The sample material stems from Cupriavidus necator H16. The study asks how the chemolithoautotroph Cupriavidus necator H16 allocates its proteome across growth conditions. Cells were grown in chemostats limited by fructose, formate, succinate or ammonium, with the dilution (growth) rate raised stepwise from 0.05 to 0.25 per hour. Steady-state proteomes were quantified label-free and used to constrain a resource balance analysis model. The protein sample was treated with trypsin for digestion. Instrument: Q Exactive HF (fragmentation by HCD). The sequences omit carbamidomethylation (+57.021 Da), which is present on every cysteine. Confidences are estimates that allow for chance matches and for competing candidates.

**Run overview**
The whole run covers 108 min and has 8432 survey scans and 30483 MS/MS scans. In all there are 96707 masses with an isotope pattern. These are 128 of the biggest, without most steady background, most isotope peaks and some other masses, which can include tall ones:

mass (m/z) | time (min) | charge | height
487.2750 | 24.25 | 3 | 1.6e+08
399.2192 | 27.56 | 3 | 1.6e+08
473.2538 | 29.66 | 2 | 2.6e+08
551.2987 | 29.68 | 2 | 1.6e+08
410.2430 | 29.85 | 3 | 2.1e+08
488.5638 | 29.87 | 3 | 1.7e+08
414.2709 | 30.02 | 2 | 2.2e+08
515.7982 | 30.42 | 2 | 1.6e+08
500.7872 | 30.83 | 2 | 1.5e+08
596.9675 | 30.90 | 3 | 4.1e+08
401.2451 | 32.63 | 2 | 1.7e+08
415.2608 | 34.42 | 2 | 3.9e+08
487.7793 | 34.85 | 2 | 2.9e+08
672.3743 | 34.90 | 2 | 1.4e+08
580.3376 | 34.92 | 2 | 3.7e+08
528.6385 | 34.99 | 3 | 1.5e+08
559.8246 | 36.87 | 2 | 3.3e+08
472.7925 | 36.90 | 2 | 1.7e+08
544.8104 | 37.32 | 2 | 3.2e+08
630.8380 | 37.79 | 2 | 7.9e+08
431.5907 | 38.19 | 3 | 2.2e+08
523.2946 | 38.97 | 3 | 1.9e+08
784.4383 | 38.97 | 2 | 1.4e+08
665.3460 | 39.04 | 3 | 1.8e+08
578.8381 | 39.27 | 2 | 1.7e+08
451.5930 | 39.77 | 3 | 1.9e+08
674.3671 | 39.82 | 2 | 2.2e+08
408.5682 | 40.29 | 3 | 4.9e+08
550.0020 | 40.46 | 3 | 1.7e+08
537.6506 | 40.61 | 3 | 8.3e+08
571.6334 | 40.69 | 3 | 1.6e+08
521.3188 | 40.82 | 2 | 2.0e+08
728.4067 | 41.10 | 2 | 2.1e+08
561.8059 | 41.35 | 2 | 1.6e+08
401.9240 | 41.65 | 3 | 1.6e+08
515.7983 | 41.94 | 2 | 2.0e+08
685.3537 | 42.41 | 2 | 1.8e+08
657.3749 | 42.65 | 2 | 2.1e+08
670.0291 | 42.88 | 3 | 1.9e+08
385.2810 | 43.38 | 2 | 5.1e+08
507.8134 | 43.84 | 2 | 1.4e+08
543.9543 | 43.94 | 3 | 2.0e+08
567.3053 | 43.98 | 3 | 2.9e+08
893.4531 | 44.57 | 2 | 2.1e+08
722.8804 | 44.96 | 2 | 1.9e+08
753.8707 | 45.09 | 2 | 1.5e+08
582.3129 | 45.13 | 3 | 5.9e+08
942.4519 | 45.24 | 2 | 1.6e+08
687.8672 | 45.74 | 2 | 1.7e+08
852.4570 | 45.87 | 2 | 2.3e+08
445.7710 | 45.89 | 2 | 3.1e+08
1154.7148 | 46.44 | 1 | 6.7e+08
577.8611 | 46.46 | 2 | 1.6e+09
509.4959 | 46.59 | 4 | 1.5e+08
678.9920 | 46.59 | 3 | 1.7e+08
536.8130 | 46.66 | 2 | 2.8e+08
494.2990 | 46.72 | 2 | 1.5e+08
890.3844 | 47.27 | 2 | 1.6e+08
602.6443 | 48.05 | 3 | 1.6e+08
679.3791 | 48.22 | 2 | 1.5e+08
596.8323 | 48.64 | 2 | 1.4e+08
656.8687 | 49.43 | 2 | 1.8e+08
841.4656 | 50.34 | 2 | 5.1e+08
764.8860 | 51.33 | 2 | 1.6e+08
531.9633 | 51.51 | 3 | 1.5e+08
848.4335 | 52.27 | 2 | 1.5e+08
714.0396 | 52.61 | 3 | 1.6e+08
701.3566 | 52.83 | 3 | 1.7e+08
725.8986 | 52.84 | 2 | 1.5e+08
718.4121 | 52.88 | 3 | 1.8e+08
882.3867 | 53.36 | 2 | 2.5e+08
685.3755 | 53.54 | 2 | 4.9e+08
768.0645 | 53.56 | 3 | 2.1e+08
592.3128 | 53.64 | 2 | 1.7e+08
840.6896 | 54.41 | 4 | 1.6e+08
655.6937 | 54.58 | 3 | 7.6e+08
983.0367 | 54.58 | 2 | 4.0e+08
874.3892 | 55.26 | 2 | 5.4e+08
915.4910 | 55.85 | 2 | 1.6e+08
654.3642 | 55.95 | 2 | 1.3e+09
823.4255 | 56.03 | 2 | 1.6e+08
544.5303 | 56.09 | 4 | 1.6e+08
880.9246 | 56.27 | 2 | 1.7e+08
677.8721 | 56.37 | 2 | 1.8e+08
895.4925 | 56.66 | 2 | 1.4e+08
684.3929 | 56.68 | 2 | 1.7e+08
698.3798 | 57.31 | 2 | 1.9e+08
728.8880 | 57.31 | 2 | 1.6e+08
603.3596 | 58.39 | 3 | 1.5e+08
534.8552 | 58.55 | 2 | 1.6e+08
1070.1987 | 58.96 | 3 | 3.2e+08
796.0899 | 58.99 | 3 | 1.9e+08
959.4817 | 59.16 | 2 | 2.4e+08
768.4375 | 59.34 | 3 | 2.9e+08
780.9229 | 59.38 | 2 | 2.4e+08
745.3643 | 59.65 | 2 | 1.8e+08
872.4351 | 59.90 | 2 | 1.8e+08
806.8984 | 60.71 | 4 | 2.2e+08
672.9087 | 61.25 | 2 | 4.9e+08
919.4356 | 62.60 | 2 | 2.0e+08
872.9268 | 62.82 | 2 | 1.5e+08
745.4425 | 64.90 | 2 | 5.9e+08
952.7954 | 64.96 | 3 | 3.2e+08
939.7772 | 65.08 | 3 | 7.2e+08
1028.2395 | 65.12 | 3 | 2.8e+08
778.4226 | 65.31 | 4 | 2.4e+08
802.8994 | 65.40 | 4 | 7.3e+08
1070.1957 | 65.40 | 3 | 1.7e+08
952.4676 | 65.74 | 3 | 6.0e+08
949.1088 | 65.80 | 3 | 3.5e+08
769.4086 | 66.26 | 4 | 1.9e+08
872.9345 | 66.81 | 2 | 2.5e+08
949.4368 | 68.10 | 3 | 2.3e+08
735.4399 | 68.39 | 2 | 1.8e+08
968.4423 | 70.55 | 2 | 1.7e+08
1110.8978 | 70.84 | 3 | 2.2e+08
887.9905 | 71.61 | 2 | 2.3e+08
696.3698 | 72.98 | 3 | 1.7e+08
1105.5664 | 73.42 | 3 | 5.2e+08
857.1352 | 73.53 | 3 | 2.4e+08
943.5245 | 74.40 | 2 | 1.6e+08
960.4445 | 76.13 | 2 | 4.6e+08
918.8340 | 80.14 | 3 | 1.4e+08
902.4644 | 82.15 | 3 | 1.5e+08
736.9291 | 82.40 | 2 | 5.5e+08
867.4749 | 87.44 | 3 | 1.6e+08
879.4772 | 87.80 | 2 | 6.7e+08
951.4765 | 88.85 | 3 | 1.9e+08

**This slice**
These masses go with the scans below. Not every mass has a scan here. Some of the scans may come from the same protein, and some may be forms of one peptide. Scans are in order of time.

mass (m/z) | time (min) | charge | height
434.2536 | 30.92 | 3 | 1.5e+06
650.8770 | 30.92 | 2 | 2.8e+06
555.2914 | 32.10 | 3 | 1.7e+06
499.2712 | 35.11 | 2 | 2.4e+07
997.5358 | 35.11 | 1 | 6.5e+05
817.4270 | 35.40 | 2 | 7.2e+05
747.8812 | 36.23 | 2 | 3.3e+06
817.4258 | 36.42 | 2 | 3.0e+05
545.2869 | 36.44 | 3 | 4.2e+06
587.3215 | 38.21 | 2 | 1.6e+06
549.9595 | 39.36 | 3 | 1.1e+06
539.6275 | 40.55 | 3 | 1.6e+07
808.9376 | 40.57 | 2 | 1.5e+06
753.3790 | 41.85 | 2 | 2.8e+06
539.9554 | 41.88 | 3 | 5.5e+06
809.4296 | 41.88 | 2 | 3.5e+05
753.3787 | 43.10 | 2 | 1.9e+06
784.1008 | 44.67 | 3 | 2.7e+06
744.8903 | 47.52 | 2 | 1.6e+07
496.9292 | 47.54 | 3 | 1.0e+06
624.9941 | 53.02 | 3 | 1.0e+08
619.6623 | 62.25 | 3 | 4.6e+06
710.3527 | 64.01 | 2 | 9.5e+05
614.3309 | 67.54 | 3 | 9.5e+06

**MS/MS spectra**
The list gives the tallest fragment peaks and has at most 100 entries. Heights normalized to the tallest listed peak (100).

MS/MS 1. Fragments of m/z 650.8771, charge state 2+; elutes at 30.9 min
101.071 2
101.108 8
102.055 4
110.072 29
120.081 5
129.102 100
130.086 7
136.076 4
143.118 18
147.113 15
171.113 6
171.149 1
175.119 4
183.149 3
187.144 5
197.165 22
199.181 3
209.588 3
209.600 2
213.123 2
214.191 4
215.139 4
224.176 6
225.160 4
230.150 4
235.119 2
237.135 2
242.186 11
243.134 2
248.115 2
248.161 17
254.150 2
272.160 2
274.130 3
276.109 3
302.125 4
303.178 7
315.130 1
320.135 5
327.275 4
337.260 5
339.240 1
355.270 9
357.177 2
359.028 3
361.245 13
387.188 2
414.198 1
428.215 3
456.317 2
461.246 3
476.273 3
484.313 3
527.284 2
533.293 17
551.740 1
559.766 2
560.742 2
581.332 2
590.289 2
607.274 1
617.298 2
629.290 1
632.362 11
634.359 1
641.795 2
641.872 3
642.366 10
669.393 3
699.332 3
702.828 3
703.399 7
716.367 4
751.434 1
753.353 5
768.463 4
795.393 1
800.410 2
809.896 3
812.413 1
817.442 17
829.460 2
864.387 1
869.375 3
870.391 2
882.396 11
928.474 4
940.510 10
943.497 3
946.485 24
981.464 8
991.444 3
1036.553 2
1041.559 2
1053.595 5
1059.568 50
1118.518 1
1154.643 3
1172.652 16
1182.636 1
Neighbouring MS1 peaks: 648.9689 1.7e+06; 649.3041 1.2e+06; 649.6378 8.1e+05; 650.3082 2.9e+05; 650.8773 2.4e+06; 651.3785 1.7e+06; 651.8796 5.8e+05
Assignment: KIIENAVGDLTK (confident, 99%)
From: Large ribosomal subunit protein uL5 (rplE, Q0K631)
Peak labels: 147.11 y1+ | 248.16 y2+ | 361.25 y3+ | 476.27 y4+ | 533.29 y5+ | 632.36 y6+ | 703.40 y7+ | 817.44 y8+ | 946.49 y9+ | 1059.57 y10+ | 1172.65 y11+ | 242.19 b2+ | 355.27 b3+ | 484.31 b4+ | 669.39 b6+ | 768.46 b7+ | 940.51 b9+ | 1053.60 b10+ | 1154.64 b11+ | 129.10 y1-H2O+ | 130.09 y1-NH3+ | 230.15 y2-H2O+ | 800.41 y8-NH3+ | 928.47 y9-H2O+ | 1041.56 y10-H2O+ | 224.18 b2-H2O+ | 225.16 b2-NH3+ | 337.26 b3-H2O+ | 581.33 b5-NH3+ | 751.43 b7-NH3+ | 101.11 a1+ | 214.19 a2+ | 327.28 a3+ | 456.32 a4+ | 641.87 precursor-H2O++ | 642.37 precursor-NH3++ | 143.12 int AV-CO | 171.11 int AV | 187.14 int LT-CO | 215.14 int LT | 243.13 int IE | 315.13 int ENA | 357.18 int IEN | 387.19 int GDLT | 414.20 int ENAV | 428.22 int IENA | 102.06 imm E

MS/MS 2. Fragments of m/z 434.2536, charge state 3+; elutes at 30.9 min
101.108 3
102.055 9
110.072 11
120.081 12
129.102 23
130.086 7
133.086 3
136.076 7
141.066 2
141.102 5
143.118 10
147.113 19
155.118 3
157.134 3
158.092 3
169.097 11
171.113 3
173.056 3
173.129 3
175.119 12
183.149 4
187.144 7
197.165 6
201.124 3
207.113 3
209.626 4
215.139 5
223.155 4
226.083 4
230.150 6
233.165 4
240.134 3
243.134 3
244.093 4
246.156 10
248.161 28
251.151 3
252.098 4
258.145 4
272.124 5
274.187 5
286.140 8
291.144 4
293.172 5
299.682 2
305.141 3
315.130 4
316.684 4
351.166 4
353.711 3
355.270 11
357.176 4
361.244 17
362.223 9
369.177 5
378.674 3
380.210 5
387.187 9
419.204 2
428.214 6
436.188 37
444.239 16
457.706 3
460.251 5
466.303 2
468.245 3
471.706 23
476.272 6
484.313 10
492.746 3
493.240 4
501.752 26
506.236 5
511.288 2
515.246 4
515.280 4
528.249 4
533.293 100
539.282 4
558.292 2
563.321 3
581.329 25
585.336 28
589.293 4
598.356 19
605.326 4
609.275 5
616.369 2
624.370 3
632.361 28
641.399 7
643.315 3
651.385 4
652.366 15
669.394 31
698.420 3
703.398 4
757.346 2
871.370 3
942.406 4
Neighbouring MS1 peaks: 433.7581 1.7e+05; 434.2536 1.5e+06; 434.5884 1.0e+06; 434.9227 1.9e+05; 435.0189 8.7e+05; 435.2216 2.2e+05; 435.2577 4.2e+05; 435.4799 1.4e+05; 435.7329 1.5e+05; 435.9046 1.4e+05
The same neutral mass as scan 1, at another charge and at about the same time. Recurring here: scan 1's b6+, y1+, y2+, y3+, y4+, y5+, y6+ and y7+.
Assignment: KIIENAVGDLTK (confident, 99%)
From: Large ribosomal subunit protein uL5 (rplE, Q0K631)
Peak labels: 147.11 y1+ | 248.16 y2+ | 361.24 y3+ | 476.27 y4+ | 533.29 y5+ | 632.36 y6+ | 316.68 y6++ | 703.40 y7+ | 355.27 b3+ | 484.31 b4+ | 598.36 b5+ | 299.68 b5++ | 669.39 b6+ | 129.10 y1-H2O+ | 130.09 y1-NH3+ | 230.15 y2-H2O+ | 515.28 y5-H2O+ | 258.15 y5-H2O++ | 466.30 b4-H2O+ | 581.33 b5-NH3+ | 651.39 b6-H2O+ | 652.37 b6-NH3+ | 101.11 a1+ | 641.40 a6+ | 143.12 int AV-CO | 171.11 int AV | 173.06 int GD | 187.14 int LT-CO | 215.14 int LT | 226.08 int EN-H2O | 243.13 int IE | 244.09 int EN | 272.12 int VGD | 286.14 int GDL | 315.13 int ENA | 357.18 int IEN | 387.19 int GDLT | 428.21 int IENA | 102.06 imm E

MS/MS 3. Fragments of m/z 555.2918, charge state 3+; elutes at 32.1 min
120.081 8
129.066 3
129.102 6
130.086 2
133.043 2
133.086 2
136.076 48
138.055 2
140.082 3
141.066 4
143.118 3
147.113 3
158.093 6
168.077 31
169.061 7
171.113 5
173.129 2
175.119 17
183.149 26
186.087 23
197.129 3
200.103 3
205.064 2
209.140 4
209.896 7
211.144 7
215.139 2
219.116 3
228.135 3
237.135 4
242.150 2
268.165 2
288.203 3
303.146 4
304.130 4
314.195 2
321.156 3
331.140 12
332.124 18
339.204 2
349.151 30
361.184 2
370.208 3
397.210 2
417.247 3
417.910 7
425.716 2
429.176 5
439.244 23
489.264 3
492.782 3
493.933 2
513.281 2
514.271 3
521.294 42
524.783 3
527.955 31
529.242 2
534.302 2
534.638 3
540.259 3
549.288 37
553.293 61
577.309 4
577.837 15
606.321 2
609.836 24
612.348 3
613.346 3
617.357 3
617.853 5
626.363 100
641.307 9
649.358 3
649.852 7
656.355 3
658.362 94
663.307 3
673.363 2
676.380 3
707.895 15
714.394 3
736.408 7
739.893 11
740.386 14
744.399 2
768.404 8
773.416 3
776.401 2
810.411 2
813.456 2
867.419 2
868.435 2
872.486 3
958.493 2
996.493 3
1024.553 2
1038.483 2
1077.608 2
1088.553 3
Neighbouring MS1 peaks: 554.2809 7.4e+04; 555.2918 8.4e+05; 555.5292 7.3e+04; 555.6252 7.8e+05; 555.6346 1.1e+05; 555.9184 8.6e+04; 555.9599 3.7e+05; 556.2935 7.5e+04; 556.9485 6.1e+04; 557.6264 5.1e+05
Assignment: QGYPIGAM(ox)VTLRGER (confident, 99%)
From: Large ribosomal subunit protein uL5 (rplE, Q0K631)
Peak labels: 175.12 y1+ | 361.18 y3+ | 489.26 y8++ | 524.78 y9++ | 553.29 y10++ | 609.84 y11++ | 658.36 y12++ | 439.24 y12+++ | 739.89 y13++ | 768.40 y14++ | 186.09 b2+ | 349.15 b3+ | 613.35 y5-NH3+ | 714.39 y6-NH3+ | 813.46 y7-NH3+ | 492.78 y9-CH4SO++ | 1088.55 y10-NH3+ | 521.29 y10-CH4SO++ | 577.84 y11-CH4SO++ | 626.36 y12-CH4SO++ | 649.36 y12-H2O++ | 649.85 y12-NH3++ | 707.90 y13-CH4SO++ | 736.41 y14-CH4SO++ | 168.08 b2-H2O+ | 169.06 b2-NH3+ | 331.14 b3-H2O+ | 332.12 b3-NH3+ | 429.18 b4-NH3+ | 158.09 a2+ | 321.16 a3+ | 549.29 precursor-H2O+++ | 129.07 int GA | 143.12 int IG-CO | 171.11 int IG | 183.15 int PI-CO | 197.13 int TL-H2O | 211.14 int PI | 215.14 int TL | 242.15 int IGA | 268.17 int PIG | 339.20 int PIGA | 136.08 imm Y

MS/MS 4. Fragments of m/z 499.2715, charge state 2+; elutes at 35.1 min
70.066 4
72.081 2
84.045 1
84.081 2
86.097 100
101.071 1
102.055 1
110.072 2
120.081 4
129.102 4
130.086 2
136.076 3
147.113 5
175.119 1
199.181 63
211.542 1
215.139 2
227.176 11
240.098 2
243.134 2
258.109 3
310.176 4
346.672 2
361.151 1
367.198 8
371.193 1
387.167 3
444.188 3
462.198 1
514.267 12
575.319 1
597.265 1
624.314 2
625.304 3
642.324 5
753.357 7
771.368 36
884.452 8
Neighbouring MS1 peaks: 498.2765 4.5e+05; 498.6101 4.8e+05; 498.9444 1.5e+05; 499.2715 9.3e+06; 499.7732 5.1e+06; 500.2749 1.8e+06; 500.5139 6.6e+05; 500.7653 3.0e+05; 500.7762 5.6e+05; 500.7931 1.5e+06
Assignment: LIEQFGYK (confident, 99%)
From: Large ribosomal subunit protein uL5 (rplE, Q0K631)
Peak labels: 147.11 y1+ | 310.18 y2+ | 367.20 y3+ | 514.27 y4+ | 642.32 y5+ | 771.37 y6+ | 884.45 y7+ | 227.18 b2+ | 129.10 y1-H2O+ | 130.09 y1-NH3+ | 625.30 y5-NH3+ | 753.36 y6-H2O+ | 199.18 a2+ | 215.14 int IE-CO | 240.10 int EQ-H2O | 243.13 int IE | 258.11 int EQ | 371.19 int IEQ | 462.20 int EQFG | 84.05 imm E-H2O | 84.08 imm K-NH3 | 86.10 imm L/I | 101.07 imm Q | 102.06 imm E | 120.08 imm F | 136.08 imm Y

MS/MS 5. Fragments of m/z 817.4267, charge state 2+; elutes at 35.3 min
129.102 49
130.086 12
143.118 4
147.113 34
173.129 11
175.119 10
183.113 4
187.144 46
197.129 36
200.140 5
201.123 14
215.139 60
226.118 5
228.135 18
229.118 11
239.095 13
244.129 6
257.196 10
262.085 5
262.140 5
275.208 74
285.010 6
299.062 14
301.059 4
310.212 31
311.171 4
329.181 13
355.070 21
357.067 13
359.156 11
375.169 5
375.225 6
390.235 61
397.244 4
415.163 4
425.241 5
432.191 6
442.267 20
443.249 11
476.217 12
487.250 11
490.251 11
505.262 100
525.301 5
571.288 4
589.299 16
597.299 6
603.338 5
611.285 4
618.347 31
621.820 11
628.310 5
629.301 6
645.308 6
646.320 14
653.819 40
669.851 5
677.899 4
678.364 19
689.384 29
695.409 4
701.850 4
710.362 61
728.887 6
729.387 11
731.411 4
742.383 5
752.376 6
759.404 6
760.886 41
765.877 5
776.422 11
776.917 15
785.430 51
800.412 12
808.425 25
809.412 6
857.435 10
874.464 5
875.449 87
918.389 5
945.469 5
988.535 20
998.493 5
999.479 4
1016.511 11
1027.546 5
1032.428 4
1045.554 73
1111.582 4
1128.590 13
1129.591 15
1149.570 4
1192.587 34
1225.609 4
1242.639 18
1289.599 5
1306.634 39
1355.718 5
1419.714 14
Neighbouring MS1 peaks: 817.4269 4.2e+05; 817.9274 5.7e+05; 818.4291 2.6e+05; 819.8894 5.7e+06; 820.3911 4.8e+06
Assignment: ITLNM(ox)GLGEAIN(deam)DKK (confident, 99%)
From: Large ribosomal subunit protein uL5 (rplE, Q0K631)
Peak labels: 147.11 y1+ | 275.21 y2+ | 390.24 y3+ | 505.26 y4+ | 618.35 y5+ | 689.38 y6+ | 875.45 y8+ | 988.54 y9+ | 1045.55 y10+ | 1192.59 y11+ | 1306.63 y12+ | 653.82 y12++ | 1419.71 y13+ | 710.36 y13++ | 760.89 y14++ | 215.14 b2+ | 442.27 b4+ | 589.30 b5+ | 646.32 b6+ | 759.40 b7+ | 945.47 b9+ | 1016.51 b10+ | 1129.59 b11+ | 129.10 y1-H2O+ | 130.09 y1-NH3+ | 257.20 y2-H2O+ | 487.25 y4-H2O+ | 800.41 y7-H2O+ | 857.44 y8-H2O+ | 1027.55 y10-H2O+ | 1128.59 y11-CH4SO+ | 1242.64 y12-CH4SO+ | 1289.60 y12-NH3+ | 621.82 y12-CH4SO++ | 645.31 y12-NH3++ | 1355.72 y13-CH4SO+ | 678.36 y13-CH4SO++ | 701.85 y13-NH3++ | 728.89 y14-CH4SO++ | 752.38 y14-NH3++ | 197.13 b2-H2O+ | 310.21 b3-H2O+ | 425.24 b4-NH3+ | 525.30 b5-CH4SO+ | 571.29 b5-H2O+ | 628.31 b6-H2O+ | 629.30 b6-NH3+ | 695.41 b7-CH4SO+ | 742.38 b7-NH3+ | 998.49 b10-H2O+ | 999.48 b10-NH3+ | 1111.58 b11-H2O+ | 187.14 a2+ | 731.41 a7+ | 785.43 precursor-CH4SO++ | 808.43 precursor-H2O++ | 200.14 int LN-CO | 201.12 int IN(deam)-CO | 228.14 int LN | 229.12 int IN(deam) | 244.13 int DK | 262.09 int NM(ox) | 311.17 int TLN-H2O | 329.18 int TLN | 359.16 int N(deam)DK | 375.17 int LNM(ox) | 432.19 int LNM(ox)G | 476.22 int TLNM(ox)

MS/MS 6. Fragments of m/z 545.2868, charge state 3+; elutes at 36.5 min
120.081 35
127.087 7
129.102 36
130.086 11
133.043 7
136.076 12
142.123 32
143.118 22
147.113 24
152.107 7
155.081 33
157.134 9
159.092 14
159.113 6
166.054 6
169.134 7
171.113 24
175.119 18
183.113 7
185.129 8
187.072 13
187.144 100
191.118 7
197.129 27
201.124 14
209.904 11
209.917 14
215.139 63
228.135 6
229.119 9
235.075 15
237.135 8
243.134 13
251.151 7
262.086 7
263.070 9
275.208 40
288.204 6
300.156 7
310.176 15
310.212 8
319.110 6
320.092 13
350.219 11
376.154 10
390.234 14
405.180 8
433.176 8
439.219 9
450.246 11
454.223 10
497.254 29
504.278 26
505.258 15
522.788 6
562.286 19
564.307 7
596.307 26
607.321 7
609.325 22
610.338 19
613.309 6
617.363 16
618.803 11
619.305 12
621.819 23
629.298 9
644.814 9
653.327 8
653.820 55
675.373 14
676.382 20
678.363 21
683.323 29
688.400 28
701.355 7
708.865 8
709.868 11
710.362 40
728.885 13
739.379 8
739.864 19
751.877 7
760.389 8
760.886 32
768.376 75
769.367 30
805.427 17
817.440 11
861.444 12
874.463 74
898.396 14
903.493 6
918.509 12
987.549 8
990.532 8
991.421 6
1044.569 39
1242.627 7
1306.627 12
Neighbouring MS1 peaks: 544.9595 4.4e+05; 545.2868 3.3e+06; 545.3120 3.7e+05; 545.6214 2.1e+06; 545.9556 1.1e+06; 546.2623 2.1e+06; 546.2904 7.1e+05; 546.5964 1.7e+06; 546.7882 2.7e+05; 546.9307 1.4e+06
The same neutral mass as scan 5, at another charge. A modification may sit on another residue here, which would move the fragments between the two sites. The peaks in common include scan 5's b2+, y1+, y2+, y3+, y12+, y12++, y13++ and y14++.
Assignment: ITLN(deam)M(ox)GLGEAINDKK (confident, 99%)
From: Large ribosomal subunit protein uL5 (rplE, Q0K631)
Peak labels: 147.11 y1+ | 275.21 y2+ | 390.23 y3+ | 504.28 y4+ | 617.36 y5+ | 688.40 y6+ | 817.44 y7+ | 874.46 y8+ | 987.55 y9+ | 1044.57 y10+ | 522.79 y10++ | 596.31 y11++ | 1306.63 y12+ | 653.82 y12++ | 710.36 y13++ | 760.89 y14++ | 215.14 b2+ | 760.39 b7+ | 129.10 y1-H2O+ | 130.09 y1-NH3+ | 564.31 y11-CH4SO++ | 1242.63 y12-CH4SO+ | 621.82 y12-CH4SO++ | 644.81 y12-H2O++ | 678.36 y13-CH4SO++ | 701.36 y13-H2O++ | 728.89 y14-CH4SO++ | 751.88 y14-H2O++ | 197.13 b2-H2O+ | 310.21 b3-H2O+ | 629.30 b6-H2O+ | 187.14 a2+ | 143.12 int GL-CO | 157.13 int AI-CO | 171.11 int GL | 185.13 int AI | 187.07 int GE | 201.12 int LN(deam)-CO | 228.14 int IN | 229.12 int LN(deam) | 235.08 int N(deam)M(ox)-CO | 263.07 int N(deam)M(ox) | 300.16 int LGE | 320.09 int N(deam)M(ox)G | 376.15 int LN(deam)M(ox) | 433.18 int LN(deam)M(ox)G

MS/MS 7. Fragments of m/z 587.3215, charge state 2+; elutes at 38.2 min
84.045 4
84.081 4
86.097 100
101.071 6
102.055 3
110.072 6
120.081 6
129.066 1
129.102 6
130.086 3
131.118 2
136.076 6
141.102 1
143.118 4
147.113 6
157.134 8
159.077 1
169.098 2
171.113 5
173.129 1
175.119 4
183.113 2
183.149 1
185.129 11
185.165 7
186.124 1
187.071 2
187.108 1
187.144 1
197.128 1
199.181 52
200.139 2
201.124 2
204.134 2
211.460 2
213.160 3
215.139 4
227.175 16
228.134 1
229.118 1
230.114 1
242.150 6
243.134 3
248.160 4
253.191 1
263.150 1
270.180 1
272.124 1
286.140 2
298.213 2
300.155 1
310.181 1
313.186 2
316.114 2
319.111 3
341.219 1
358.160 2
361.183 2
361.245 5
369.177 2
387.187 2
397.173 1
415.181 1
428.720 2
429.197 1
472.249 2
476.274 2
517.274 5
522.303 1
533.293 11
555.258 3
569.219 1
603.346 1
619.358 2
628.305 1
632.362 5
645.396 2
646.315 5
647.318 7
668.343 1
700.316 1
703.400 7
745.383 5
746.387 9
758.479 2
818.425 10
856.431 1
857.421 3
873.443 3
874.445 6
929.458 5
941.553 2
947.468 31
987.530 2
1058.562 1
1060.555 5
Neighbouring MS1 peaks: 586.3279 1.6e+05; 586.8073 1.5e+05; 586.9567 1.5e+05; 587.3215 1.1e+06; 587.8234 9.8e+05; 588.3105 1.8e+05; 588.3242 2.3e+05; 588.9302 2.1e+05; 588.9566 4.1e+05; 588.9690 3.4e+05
Compared with scan 2, the neutral mass is about 127.11 Da lighter. Recurring here: scan 2's y1+, y2+, y3+, y4+, y5+, y6+ and y7+.
Assignment: IIEN(deam)AVGDLTK (confident, 99%)
From: Large ribosomal subunit protein uL5 (rplE, Q0K631)
Peak labels: 147.11 y1+ | 248.16 y2+ | 361.25 y3+ | 476.27 y4+ | 533.29 y5+ | 632.36 y6+ | 703.40 y7+ | 818.43 y8+ | 947.47 y9+ | 1060.56 y10+ | 227.18 b2+ | 129.10 y1-H2O+ | 130.09 y1-NH3+ | 929.46 y9-H2O+ | 199.18 a2+ | 143.12 int AV-CO | 159.08 int N(deam)A-CO | 171.11 int AV | 187.07 int N(deam)A | 187.14 int LT-CO | 197.13 int LT-H2O | 201.12 int DL-CO | 215.14 int LT | 228.13 int AVG | 229.12 int DL | 243.13 int IE | 272.12 int VGD | 286.14 int N(deam)AV | 316.11 int EN(deam)A | 358.16 int IEN(deam) | 387.19 int GDLT | 415.18 int EN(deam)AV | 429.20 int IEN(deam)A | 84.05 imm E-H2O | 84.08 imm K-NH3 | 86.10 imm L/I | 102.06 imm E

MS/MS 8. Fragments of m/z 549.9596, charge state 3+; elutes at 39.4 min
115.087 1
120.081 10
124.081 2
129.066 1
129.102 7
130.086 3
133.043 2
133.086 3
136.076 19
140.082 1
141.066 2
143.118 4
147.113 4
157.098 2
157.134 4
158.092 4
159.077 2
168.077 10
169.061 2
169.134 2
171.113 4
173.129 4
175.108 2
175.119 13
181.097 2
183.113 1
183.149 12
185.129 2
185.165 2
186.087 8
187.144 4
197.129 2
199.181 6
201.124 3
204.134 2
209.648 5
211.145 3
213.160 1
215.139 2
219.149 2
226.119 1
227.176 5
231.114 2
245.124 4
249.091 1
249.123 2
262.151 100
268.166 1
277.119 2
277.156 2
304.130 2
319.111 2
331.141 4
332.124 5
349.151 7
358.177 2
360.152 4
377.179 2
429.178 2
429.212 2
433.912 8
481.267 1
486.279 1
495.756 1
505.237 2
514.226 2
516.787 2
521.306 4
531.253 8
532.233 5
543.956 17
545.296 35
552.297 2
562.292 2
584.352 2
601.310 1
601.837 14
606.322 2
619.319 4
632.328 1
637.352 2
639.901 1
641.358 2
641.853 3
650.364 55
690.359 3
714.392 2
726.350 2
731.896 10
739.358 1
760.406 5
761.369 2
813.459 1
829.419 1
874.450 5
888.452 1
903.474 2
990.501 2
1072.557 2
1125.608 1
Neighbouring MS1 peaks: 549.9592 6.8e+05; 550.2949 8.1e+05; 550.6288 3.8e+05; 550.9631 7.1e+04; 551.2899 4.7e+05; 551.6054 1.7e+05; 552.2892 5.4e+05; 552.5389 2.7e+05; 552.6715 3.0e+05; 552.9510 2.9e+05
Compared with scan 3, this peptide measures about 16.00 Da lighter. The peaks in common include that scan's b2+, b3+ and y1+. Moved by the same mass, divided by the ion's charge: that scan's y8++ to 481.27, y9++ to 516.79, y10++ to 545.30, y11++ to 601.84, y12++ to 650.36.
Assignment: QGYPIGAMVTLRGER (confident, 99%)
From: Large ribosomal subunit protein uL5 (rplE, Q0K631)
Peak labels: 175.12 y1+ | 181.10 y3++ | 481.27 y8++ | 516.79 y9++ | 545.30 y10++ | 601.84 y11++ | 650.36 y12++ | 433.91 y12+++ | 731.90 y13++ | 760.41 y14++ | 186.09 b2+ | 349.15 b3+ | 714.39 y6-NH3+ | 813.46 y7-NH3+ | 1072.56 y10-NH3+ | 641.36 y12-H2O++ | 641.85 y12-NH3++ | 168.08 b2-H2O+ | 169.06 b2-NH3+ | 331.14 b3-H2O+ | 332.12 b3-NH3+ | 429.18 b4-NH3+ | 158.09 a2+ | 543.96 precursor-H2O+++ | 129.07 int GA | 143.12 int IG-CO | 171.11 int IG | 173.13 int VT-CO | 183.11 int VT-H2O | 183.15 int PI-CO | 187.14 int TL-CO | 197.13 int TL-H2O | 201.12 int VT | 211.15 int PI | 215.14 int TL | 268.17 int PIG | 136.08 imm Y

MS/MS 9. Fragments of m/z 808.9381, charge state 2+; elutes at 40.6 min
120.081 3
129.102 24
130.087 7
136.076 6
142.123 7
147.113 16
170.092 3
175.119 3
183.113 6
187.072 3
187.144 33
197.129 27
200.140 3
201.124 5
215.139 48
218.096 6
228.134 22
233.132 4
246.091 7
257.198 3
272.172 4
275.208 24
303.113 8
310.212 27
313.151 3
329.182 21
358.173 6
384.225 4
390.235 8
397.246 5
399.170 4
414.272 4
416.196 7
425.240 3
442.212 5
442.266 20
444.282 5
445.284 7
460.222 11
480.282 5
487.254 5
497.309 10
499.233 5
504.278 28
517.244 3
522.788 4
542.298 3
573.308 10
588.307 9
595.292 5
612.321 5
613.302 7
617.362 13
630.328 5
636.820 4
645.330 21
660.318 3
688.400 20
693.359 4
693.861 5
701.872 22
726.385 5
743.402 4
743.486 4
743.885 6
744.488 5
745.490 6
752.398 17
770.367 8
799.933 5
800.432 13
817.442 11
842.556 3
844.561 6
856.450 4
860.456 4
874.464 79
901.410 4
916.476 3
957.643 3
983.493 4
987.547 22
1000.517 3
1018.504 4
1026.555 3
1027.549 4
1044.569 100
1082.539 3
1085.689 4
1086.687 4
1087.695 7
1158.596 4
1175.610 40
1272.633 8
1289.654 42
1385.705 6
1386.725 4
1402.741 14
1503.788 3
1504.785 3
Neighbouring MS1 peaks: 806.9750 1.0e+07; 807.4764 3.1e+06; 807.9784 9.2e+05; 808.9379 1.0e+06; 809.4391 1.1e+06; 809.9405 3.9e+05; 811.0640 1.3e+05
Against scan 6, this peptide measures about 16.98 Da lighter. Recurring here: that scan's y4+, y5+, y6+, y7+, y8+, y9+, y10+ and y10++. Shifted by that mass, divided by the ion's charge: scan 6's y12+ to 1289.65, y12++ to 645.33, y13++ to 701.87, y14++ to 752.40.
Assignment: ITLNMGLGEAINDKK (confident, 99%)
From: Large ribosomal subunit protein uL5 (rplE, Q0K631)
Peak labels: 147.11 y1+ | 275.21 y2+ | 390.24 y3+ | 504.28 y4+ | 617.36 y5+ | 688.40 y6+ | 817.44 y7+ | 874.46 y8+ | 987.55 y9+ | 1044.57 y10+ | 522.79 y10++ | 1175.61 y11+ | 588.31 y11++ | 1289.65 y12+ | 645.33 y12++ | 1402.74 y13+ | 701.87 y13++ | 1503.79 y14+ | 752.40 y14++ | 215.14 b2+ | 442.27 b4+ | 573.31 b5+ | 630.33 b6+ | 800.43 b8+ | 1000.52 b10+ | 129.10 y1-H2O+ | 130.09 y1-NH3+ | 257.20 y2-H2O+ | 487.25 y4-NH3+ | 856.45 y8-H2O+ | 1026.56 y10-H2O+ | 1027.55 y10-NH3+ | 1272.63 y12-NH3+ | 636.82 y12-NH3++ | 1385.71 y13-NH3+ | 693.36 y13-NH3++ | 743.89 y14-NH3++ | 197.13 b2-H2O+ | 310.21 b3-H2O+ | 425.24 b4-NH3+ | 612.32 b6-H2O+ | 613.30 b6-NH3+ | 726.39 b7-NH3+ | 983.49 b10-NH3+ | 187.14 a2+ | 414.27 a4+ | 799.93 precursor-H2O++ | 187.07 int GE | 200.14 int LN-CO | 218.10 int NM-CO | 228.13 int LN | 246.09 int NM | 303.11 int NMG | 329.18 int TLN | 358.17 int NDK | 416.20 int LNMG | 460.22 int TLNM | 693.86 y13-NH3++ isotope | 1504.79 y14+ isotope

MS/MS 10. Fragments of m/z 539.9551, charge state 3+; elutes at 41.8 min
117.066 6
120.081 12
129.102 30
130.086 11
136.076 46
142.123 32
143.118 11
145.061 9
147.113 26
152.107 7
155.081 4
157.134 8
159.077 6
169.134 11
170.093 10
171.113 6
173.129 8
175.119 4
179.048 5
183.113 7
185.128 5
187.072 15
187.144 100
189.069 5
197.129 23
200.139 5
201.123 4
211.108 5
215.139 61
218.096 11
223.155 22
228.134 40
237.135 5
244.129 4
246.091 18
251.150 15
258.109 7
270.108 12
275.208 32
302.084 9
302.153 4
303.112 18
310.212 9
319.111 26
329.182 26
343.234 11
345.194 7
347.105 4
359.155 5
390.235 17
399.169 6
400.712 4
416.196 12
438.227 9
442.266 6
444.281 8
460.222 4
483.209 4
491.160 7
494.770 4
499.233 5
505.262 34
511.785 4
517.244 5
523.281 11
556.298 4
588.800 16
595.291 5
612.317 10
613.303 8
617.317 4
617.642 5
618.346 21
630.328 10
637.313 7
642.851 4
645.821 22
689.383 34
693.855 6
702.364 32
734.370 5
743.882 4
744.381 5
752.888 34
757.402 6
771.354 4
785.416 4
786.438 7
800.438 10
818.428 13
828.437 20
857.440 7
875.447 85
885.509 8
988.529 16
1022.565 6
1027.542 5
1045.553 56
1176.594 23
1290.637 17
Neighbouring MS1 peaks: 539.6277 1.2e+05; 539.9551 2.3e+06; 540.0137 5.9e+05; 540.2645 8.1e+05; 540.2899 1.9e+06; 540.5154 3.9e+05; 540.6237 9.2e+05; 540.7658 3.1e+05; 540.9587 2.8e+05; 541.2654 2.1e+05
Compared with scan 9, the neutral mass is about 0.98 Da heavier. Shared peaks include that scan's b2+, b4+, b6+, b8+, y1+, y2+ and y3+. Shifted by that mass: that scan's y4+ to 505.26, y5+ to 618.35, y6+ to 689.38, y7+ to 818.43, y8+ to 875.45.
Assignment: ITLNMGLGEAIN(deam)DKK (confident, 99%)
From: Large ribosomal subunit protein uL5 (rplE, Q0K631)
Peak labels: 147.11 y1+ | 275.21 y2+ | 390.24 y3+ | 505.26 y4+ | 618.35 y5+ | 689.38 y6+ | 345.19 y6++ | 818.43 y7+ | 875.45 y8+ | 438.23 y8++ | 988.53 y9+ | 494.77 y9++ | 1045.55 y10+ | 523.28 y10++ | 1176.59 y11+ | 588.80 y11++ | 1290.64 y12+ | 645.82 y12++ | 702.36 y13++ | 752.89 y14++ | 215.14 b2+ | 442.27 b4+ | 630.33 b6+ | 800.44 b8+ | 129.10 y1-H2O+ | 130.09 y1-NH3+ | 244.13 y4-H2O++ | 400.71 y7-H2O++ | 857.44 y8-H2O+ | 1027.54 y10-H2O+ | 637.31 y12-NH3++ | 693.86 y13-NH3++ | 743.88 y14-H2O++ | 744.38 y14-NH3++ | 197.13 b2-H2O+ | 310.21 b3-H2O+ | 612.32 b6-H2O+ | 613.30 b6-NH3+ | 187.14 a2+ | 143.12 int GL-CO | 157.13 int AI-CO | 159.08 int GE-CO | 171.11 int GL | 185.13 int AI | 187.07 int GE | 189.07 int MG | 200.14 int LN-CO | 218.10 int NM-CO | 228.13 int LN | 246.09 int NM | 258.11 int GEA | 302.15 int MGL | 303.11 int NMG | 329.18 int TLN | 359.16 int N(deam)DK | 416.20 int LNMG | 460.22 int TLNM

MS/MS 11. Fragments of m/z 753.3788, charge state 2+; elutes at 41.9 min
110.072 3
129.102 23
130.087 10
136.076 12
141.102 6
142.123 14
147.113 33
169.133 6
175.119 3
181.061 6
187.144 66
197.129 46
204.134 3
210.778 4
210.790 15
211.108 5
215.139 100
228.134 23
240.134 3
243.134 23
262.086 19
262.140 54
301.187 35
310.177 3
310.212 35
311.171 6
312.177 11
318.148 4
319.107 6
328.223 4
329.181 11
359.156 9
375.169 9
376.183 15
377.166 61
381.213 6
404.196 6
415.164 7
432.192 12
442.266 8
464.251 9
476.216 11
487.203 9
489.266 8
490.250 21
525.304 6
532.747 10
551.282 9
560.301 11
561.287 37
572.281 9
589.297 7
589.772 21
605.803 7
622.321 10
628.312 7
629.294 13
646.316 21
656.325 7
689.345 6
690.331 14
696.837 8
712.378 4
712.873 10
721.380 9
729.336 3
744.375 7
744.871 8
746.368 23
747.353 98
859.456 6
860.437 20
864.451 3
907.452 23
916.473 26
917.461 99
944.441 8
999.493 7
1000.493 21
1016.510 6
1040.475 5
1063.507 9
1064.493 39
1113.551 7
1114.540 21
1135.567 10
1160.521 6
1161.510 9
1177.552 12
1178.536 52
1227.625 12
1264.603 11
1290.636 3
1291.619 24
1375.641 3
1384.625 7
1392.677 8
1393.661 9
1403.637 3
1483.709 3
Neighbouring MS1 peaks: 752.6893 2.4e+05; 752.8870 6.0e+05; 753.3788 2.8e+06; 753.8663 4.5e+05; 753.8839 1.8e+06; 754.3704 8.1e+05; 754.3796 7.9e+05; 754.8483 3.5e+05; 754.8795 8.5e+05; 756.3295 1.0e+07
Compared with scan 6, this peptide measures about 128.10 Da lighter. Recurring here: scan 6's b2+ and y1+. Shifted by that mass, divided by the ion's charge: that scan's y3+ to 262.14 (y2+ here), y12+ to 1178.54 (y11+ here), y12++ to 589.77 (y11++ here), y14++ to 696.84 (y13++ here).
Assignment: ITLNM(ox)GLGEAIN(deam)DK (confident, 98%)
From: Large ribosomal subunit protein uL5 (rplE, Q0K631)
Peak labels: 147.11 y1+ | 262.14 y2+ | 377.17 y3+ | 490.25 y4+ | 561.29 y5+ | 690.33 y6+ | 747.35 y7+ | 860.44 y8+ | 917.46 y9+ | 1064.49 y10+ | 532.75 y10++ | 1178.54 y11+ | 589.77 y11++ | 1291.62 y12+ | 1392.68 y13+ | 696.84 y13++ | 215.14 b2+ | 328.22 b3+ | 442.27 b4+ | 589.30 b5+ | 1016.51 b10+ | 129.10 y1-H2O+ | 130.09 y1-NH3+ | 359.16 y3-H2O+ | 729.34 y7-H2O+ | 1000.49 y10-CH4SO+ | 1114.54 y11-CH4SO+ | 1160.52 y11-H2O+ | 1161.51 y11-NH3+ | 1227.63 y12-CH4SO+ | 1375.64 y13-NH3+ | 197.13 b2-H2O+ | 310.21 b3-H2O+ | 525.30 b5-CH4SO+ | 572.28 b5-NH3+ | 628.31 b6-H2O+ | 629.29 b6-NH3+ | 187.14 a2+ | 721.38 precursor-CH4SO++ | 744.38 precursor-H2O++ | 744.87 precursor-NH3++ | 228.13 int LN | 262.09 int NM(ox) | 311.17 int TLN-H2O | 318.15 int M(ox)GL | 319.11 int NM(ox)G | 329.18 int TLN | 375.17 int LNM(ox) | 432.19 int LNM(ox)G | 476.22 int TLNM(ox)

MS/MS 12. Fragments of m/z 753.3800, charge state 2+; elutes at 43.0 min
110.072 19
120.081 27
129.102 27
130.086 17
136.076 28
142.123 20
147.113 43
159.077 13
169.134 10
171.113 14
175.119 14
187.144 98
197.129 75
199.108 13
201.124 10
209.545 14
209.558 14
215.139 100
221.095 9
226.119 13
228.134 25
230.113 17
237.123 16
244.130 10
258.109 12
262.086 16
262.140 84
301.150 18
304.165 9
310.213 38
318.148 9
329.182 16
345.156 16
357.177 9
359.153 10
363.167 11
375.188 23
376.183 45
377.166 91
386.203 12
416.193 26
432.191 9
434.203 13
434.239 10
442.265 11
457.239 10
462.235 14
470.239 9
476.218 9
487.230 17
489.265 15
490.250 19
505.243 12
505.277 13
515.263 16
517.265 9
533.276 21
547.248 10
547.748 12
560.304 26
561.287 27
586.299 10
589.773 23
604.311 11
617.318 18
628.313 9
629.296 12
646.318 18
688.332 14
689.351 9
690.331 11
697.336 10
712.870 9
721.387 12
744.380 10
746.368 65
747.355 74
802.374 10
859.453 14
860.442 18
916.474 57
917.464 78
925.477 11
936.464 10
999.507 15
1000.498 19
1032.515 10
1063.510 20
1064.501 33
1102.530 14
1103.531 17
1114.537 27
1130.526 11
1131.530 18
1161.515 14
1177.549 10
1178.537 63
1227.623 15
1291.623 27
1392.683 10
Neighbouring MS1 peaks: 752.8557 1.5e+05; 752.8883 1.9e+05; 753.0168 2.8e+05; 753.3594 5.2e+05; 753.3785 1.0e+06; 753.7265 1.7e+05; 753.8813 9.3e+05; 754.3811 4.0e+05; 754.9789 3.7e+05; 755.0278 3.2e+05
Same precursor as scan 11. Recurring here: scan 11's y7+, y8+, y9+, y10+, y11+, y11++, y12+ and y13+.
Assignment: ITLNM(ox)GLGEAIN(deam)DK (probable, 95%)
From: Large ribosomal subunit protein uL5 (rplE, Q0K631)
Peak labels: 147.11 y1+ | 262.14 y2+ | 377.17 y3+ | 490.25 y4+ | 561.29 y5+ | 690.33 y6+ | 747.36 y7+ | 860.44 y8+ | 917.46 y9+ | 1064.50 y10+ | 1178.54 y11+ | 589.77 y11++ | 1291.62 y12+ | 1392.68 y13+ | 215.14 b2+ | 442.27 b4+ | 646.32 b6+ | 129.10 y1-H2O+ | 130.09 y1-NH3+ | 244.13 y2-H2O+ | 359.15 y3-H2O+ | 1000.50 y10-CH4SO+ | 1114.54 y11-CH4SO+ | 1161.52 y11-NH3+ | 1227.62 y12-CH4SO+ | 688.33 y13-NH3++ | 197.13 b2-H2O+ | 310.21 b3-H2O+ | 628.31 b6-H2O+ | 629.30 b6-NH3+ | 187.14 a2+ | 744.38 precursor-H2O++ | 171.11 int GL | 228.13 int LN | 258.11 int GEA | 262.09 int NM(ox) | 318.15 int M(ox)GL | 329.18 int TLN | 357.18 int GLGE | 432.19 int LNM(ox)G | 476.22 int TLNM(ox)

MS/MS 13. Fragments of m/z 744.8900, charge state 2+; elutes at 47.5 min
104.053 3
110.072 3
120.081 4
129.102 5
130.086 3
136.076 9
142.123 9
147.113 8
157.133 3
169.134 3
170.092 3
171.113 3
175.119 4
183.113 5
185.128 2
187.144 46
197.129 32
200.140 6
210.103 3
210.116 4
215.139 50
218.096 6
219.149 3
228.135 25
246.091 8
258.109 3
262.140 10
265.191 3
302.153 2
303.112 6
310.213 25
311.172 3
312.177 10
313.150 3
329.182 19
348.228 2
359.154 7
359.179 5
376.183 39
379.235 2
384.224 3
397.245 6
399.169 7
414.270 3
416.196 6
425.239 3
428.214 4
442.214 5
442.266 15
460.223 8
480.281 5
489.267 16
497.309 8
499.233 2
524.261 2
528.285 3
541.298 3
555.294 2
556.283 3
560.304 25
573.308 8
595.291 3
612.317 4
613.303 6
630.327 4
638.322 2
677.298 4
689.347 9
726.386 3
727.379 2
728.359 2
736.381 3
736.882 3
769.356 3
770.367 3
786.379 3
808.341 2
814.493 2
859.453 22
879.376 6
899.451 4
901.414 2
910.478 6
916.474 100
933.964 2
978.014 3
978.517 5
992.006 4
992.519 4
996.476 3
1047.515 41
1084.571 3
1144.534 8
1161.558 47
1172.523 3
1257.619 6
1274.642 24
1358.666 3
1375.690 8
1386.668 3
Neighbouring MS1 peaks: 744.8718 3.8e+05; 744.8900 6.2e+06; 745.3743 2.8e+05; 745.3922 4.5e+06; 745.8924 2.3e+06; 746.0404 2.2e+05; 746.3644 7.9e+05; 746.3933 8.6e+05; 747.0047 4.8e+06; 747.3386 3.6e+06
Against scan 9, the neutral mass is about 128.10 Da lighter. Recurring here: that scan's b2+, b4+, b5+, b6+ and y1+. Shifted by that mass: scan 9's y3+ to 262.14 (y2+ here), y4+ to 376.18 (y3+ here), y5+ to 489.27 (y4+ here), y6+ to 560.30 (y5+ here), y7+ to 689.35 (y6+ here).
Assignment: ITLNMGLGEAINDK (confident, 99%)
From: Large ribosomal subunit protein uL5 (rplE, Q0K631)
Peak labels: 147.11 y1+ | 262.14 y2+ | 376.18 y3+ | 489.27 y4+ | 560.30 y5+ | 689.35 y6+ | 859.45 y8+ | 916.47 y9+ | 1047.52 y10+ | 524.26 y10++ | 1161.56 y11+ | 1274.64 y12+ | 1375.69 y13+ | 215.14 b2+ | 442.27 b4+ | 573.31 b5+ | 630.33 b6+ | 129.10 y1-H2O+ | 130.09 y1-NH3+ | 359.15 y3-NH3+ | 728.36 y7-H2O+ | 899.45 y9-NH3+ | 1144.53 y11-NH3+ | 1257.62 y12-NH3+ | 1358.67 y13-NH3+ | 197.13 b2-H2O+ | 310.21 b3-H2O+ | 425.24 b4-NH3+ | 555.29 b5-H2O+ | 556.28 b5-NH3+ | 612.32 b6-H2O+ | 613.30 b6-NH3+ | 726.39 b7-NH3+ | 187.14 a2+ | 414.27 a4+ | 736.38 precursor-NH3++ | 157.13 int AI-CO | 171.11 int GL | 185.13 int AI | 200.14 int LN-CO | 218.10 int NM-CO | 228.14 int LN | 246.09 int NM | 258.11 int GEA | 302.15 int MGL | 303.11 int NMG | 311.17 int TLN-H2O | 329.18 int TLN | 416.20 int LNMG | 428.21 int EAIN | 460.22 int TLNM | 104.05 imm M | 736.88 precursor-NH3++ isotope
Another precursor seems to contribute: DRPVVEDGQIVIRPMNYLAMSYDHR/4 at m/z 744.37, with 175.12 y1+ | 312.18 y2+ | 677.30 y5+ | 808.34 y6+ | 879.38 y7+ | 996.48 b9+

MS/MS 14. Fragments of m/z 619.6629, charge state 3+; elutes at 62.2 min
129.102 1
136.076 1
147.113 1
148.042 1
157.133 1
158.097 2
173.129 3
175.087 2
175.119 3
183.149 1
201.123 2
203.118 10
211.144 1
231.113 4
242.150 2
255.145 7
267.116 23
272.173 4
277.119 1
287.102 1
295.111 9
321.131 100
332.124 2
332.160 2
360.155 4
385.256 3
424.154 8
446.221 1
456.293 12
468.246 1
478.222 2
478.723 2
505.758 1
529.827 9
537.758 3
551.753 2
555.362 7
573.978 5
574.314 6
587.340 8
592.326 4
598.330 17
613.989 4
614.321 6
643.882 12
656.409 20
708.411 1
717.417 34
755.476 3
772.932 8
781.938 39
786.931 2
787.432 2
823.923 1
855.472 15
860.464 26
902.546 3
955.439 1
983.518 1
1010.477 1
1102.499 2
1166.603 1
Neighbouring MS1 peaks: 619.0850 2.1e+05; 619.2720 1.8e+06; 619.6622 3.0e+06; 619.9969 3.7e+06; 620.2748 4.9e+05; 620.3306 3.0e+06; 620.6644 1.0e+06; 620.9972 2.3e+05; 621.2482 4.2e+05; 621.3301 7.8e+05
Assignment: M(ox)FEFLDRFVTVALPR (confident, 99%)
From: Large ribosomal subunit protein uL5 (rplE, Q0K631)
Peak labels: 175.12 y1+ | 272.17 y2+ | 385.26 y3+ | 456.29 y4+ | 555.36 y5+ | 656.41 y6+ | 755.48 y7+ | 902.55 y8+ | 529.83 y9++ | 587.34 y10++ | 643.88 y11++ | 717.42 y12++ | 781.94 y13++ | 855.47 y14++ | 295.11 b2+ | 424.15 b3+ | 955.44 b7+ | 478.22 b7++ | 1102.50 b8+ | 551.75 b8++ | 255.15 y2-NH3+ | 708.41 y12-H2O++ | 772.93 y13-H2O++ | 231.11 b2-CH4SO+ | 360.16 b3-CH4SO+ | 267.12 a2+ | 598.33 precursor-CH4SO+++ | 613.99 precursor-NH3+++ | 173.13 int VT-CO | 183.15 int LP-CO | 201.12 int VT | 211.14 int LP | 277.12 int FE | 478.72 b7++ isotope | 614.32 precursor-NH3+++ isotope

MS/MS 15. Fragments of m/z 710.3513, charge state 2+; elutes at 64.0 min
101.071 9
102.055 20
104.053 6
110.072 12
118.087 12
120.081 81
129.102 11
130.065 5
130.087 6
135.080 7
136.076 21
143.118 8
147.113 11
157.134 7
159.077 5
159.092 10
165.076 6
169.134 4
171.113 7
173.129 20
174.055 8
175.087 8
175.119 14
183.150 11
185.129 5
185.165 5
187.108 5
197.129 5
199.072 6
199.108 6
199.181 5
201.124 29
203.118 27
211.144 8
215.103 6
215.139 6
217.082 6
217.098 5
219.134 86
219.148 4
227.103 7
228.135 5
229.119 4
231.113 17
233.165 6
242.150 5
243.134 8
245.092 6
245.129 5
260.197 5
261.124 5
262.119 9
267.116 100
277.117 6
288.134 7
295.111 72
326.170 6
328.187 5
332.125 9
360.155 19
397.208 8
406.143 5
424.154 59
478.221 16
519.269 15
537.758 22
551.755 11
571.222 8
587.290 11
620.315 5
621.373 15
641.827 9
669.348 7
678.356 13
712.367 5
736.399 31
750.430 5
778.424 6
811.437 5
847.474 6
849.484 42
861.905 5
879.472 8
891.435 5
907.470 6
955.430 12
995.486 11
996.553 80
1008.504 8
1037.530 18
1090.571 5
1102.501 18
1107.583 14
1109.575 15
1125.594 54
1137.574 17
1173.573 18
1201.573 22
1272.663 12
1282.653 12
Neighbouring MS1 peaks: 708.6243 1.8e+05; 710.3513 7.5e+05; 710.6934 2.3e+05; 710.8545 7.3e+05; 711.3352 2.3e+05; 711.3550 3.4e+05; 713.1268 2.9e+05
Relative to scan 14, this peptide measures about 437.28 Da lighter. The peaks in common include that scan's b2+, b3+, b7+, b7++, b8+ and b8++. Shifted by that mass: that scan's y5+ to 118.09 (y1+ here), y6+ to 219.13 (y2+ here).
Assignment: M(ox)FEFLDRFVTV (confident, 99%)
From: Large ribosomal subunit protein uL5 (rplE, Q0K631)
Peak labels: 118.09 y1+ | 219.13 y2+ | 621.37 y5+ | 736.40 y6+ | 849.48 y7+ | 996.55 y8+ | 1125.59 y9+ | 1272.66 y10+ | 295.11 b2+ | 424.15 b3+ | 571.22 b4+ | 955.43 b7+ | 478.22 b7++ | 1102.50 b8+ | 551.76 b8++ | 1201.57 b9+ | 201.12 y2-H2O+ | 1107.58 y9-H2O+ | 231.11 b2-CH4SO+ | 360.16 b3-CH4SO+ | 406.14 b3-H2O+ | 891.44 b7-CH4SO+ | 1137.57 b9-CH4SO+ | 267.12 a2+ | 1173.57 a9+ | 678.36 precursor-CH4SO++ | 229.12 int LD | 277.12 int FE | 102.06 imm E | 104.05 imm M | 120.08 imm F

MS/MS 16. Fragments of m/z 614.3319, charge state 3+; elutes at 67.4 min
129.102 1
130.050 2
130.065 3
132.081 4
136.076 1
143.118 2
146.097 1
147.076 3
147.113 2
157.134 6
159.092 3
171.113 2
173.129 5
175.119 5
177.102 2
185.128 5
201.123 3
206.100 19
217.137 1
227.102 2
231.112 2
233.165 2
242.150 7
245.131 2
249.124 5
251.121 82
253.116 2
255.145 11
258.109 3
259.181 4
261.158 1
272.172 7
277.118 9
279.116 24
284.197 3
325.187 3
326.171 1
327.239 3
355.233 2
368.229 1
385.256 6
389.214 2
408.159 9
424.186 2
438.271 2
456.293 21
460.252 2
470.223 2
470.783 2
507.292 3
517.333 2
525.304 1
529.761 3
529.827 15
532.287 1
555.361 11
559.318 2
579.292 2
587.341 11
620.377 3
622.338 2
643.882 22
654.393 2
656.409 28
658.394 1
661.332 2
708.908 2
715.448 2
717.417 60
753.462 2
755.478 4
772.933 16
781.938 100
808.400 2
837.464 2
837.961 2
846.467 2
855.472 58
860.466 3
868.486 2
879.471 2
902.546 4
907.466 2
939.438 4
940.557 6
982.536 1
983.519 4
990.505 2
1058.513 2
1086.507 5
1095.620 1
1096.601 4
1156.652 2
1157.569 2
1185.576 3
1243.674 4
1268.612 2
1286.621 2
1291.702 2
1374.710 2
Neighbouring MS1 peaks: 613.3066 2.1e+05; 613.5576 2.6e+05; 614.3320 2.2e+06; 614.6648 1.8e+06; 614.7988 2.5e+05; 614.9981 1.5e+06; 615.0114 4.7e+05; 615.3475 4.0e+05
Against scan 14, this peptide measures about 15.99 Da lighter. Recurring here: scan 14's y7+, y8+, y9++, y10++, y11++, y12++, y13++ and y14++. Shifted by that mass, divided by the ion's charge: that scan's b2+ to 279.12, b3+ to 408.16, b7+ to 939.44, b7++ to 470.22, b8+ to 1086.51.
Assignment: MFEFLDRFVTVALPR (confident, 99%)
From: Large ribosomal subunit protein uL5 (rplE, Q0K631)
Peak labels: 175.12 y1+ | 272.17 y2+ | 385.26 y3+ | 456.29 y4+ | 555.36 y5+ | 656.41 y6+ | 755.48 y7+ | 902.55 y8+ | 529.83 y9++ | 587.34 y10++ | 643.88 y11++ | 717.42 y12++ | 781.94 y13++ | 855.47 y14++ | 279.12 b2+ | 408.16 b3+ | 939.44 b7+ | 470.22 b7++ | 1086.51 b8+ | 1185.58 b9+ | 1286.62 b10+ | 255.15 y2-NH3+ | 368.23 y3-NH3+ | 1156.65 y10-NH3+ | 708.91 y12-NH3++ | 772.93 y13-H2O++ | 846.47 y14-H2O++ | 1268.61 b10-H2O+ | 251.12 a2+ | 1058.51 a8+ | 143.12 int VA-CO | 157.13 int AL-CO | 171.11 int VA | 173.13 int VT-CO | 185.13 int AL | 201.12 int VT | 233.17 int FL-CO | 249.12 int FE-CO | 261.16 int FL | 277.12 int FE | 284.20 int VAL | 424.19 int FEF | 532.29 int FLDR

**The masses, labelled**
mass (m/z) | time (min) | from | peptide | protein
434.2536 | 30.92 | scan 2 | KIIENAVGDLTK | rplE
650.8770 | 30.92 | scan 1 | KIIENAVGDLTK | rplE
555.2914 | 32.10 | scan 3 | QGYPIGAM(ox)VTLRGER | rplE
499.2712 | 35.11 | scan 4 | LIEQFGYK | rplE
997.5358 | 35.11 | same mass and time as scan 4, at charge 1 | LIEQFGYK | rplE
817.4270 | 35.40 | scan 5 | ITLNM(ox)GLGEAIN(deam)DKK | rplE
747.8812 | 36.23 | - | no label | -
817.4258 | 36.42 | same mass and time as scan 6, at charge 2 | ITLN(deam)M(ox)GLGEAINDKK | rplE
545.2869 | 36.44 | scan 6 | ITLN(deam)M(ox)GLGEAINDKK | rplE
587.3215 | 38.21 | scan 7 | IIEN(deam)AVGDLTK | rplE
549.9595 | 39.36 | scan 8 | QGYPIGAMVTLRGER | rplE
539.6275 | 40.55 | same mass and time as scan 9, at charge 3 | ITLNMGLGEAINDKK | rplE
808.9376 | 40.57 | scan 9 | ITLNMGLGEAINDKK | rplE
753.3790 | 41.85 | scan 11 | ITLNM(ox)GLGEAIN(deam)DK | rplE
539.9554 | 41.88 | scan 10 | ITLNMGLGEAIN(deam)DKK | rplE
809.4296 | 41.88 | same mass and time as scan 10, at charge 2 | ITLNMGLGEAIN(deam)DKK | rplE
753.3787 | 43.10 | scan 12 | ITLNM(ox)GLGEAIN(deam)DK | rplE
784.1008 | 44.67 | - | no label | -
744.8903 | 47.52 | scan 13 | ITLNMGLGEAINDK | rplE
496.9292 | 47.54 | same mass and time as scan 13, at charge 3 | ITLNMGLGEAINDK | rplE
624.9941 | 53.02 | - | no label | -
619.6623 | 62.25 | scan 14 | M(ox)FEFLDRFVTVALPR | rplE
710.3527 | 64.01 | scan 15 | M(ox)FEFLDRFVTV | rplE
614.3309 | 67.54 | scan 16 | MFEFLDRFVTVALPR | rplE

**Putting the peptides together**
- Scans 1, 2, 3, 4, 5, 6, 7, 8, 9, 10, 11, 12, 13, 14, 15 and 16: 8 peptides of Large ribosomal subunit protein uL5 (rplE, Q0K631). These scans cover residues 17-24, 35-60 and 82-111 of its 180 residues.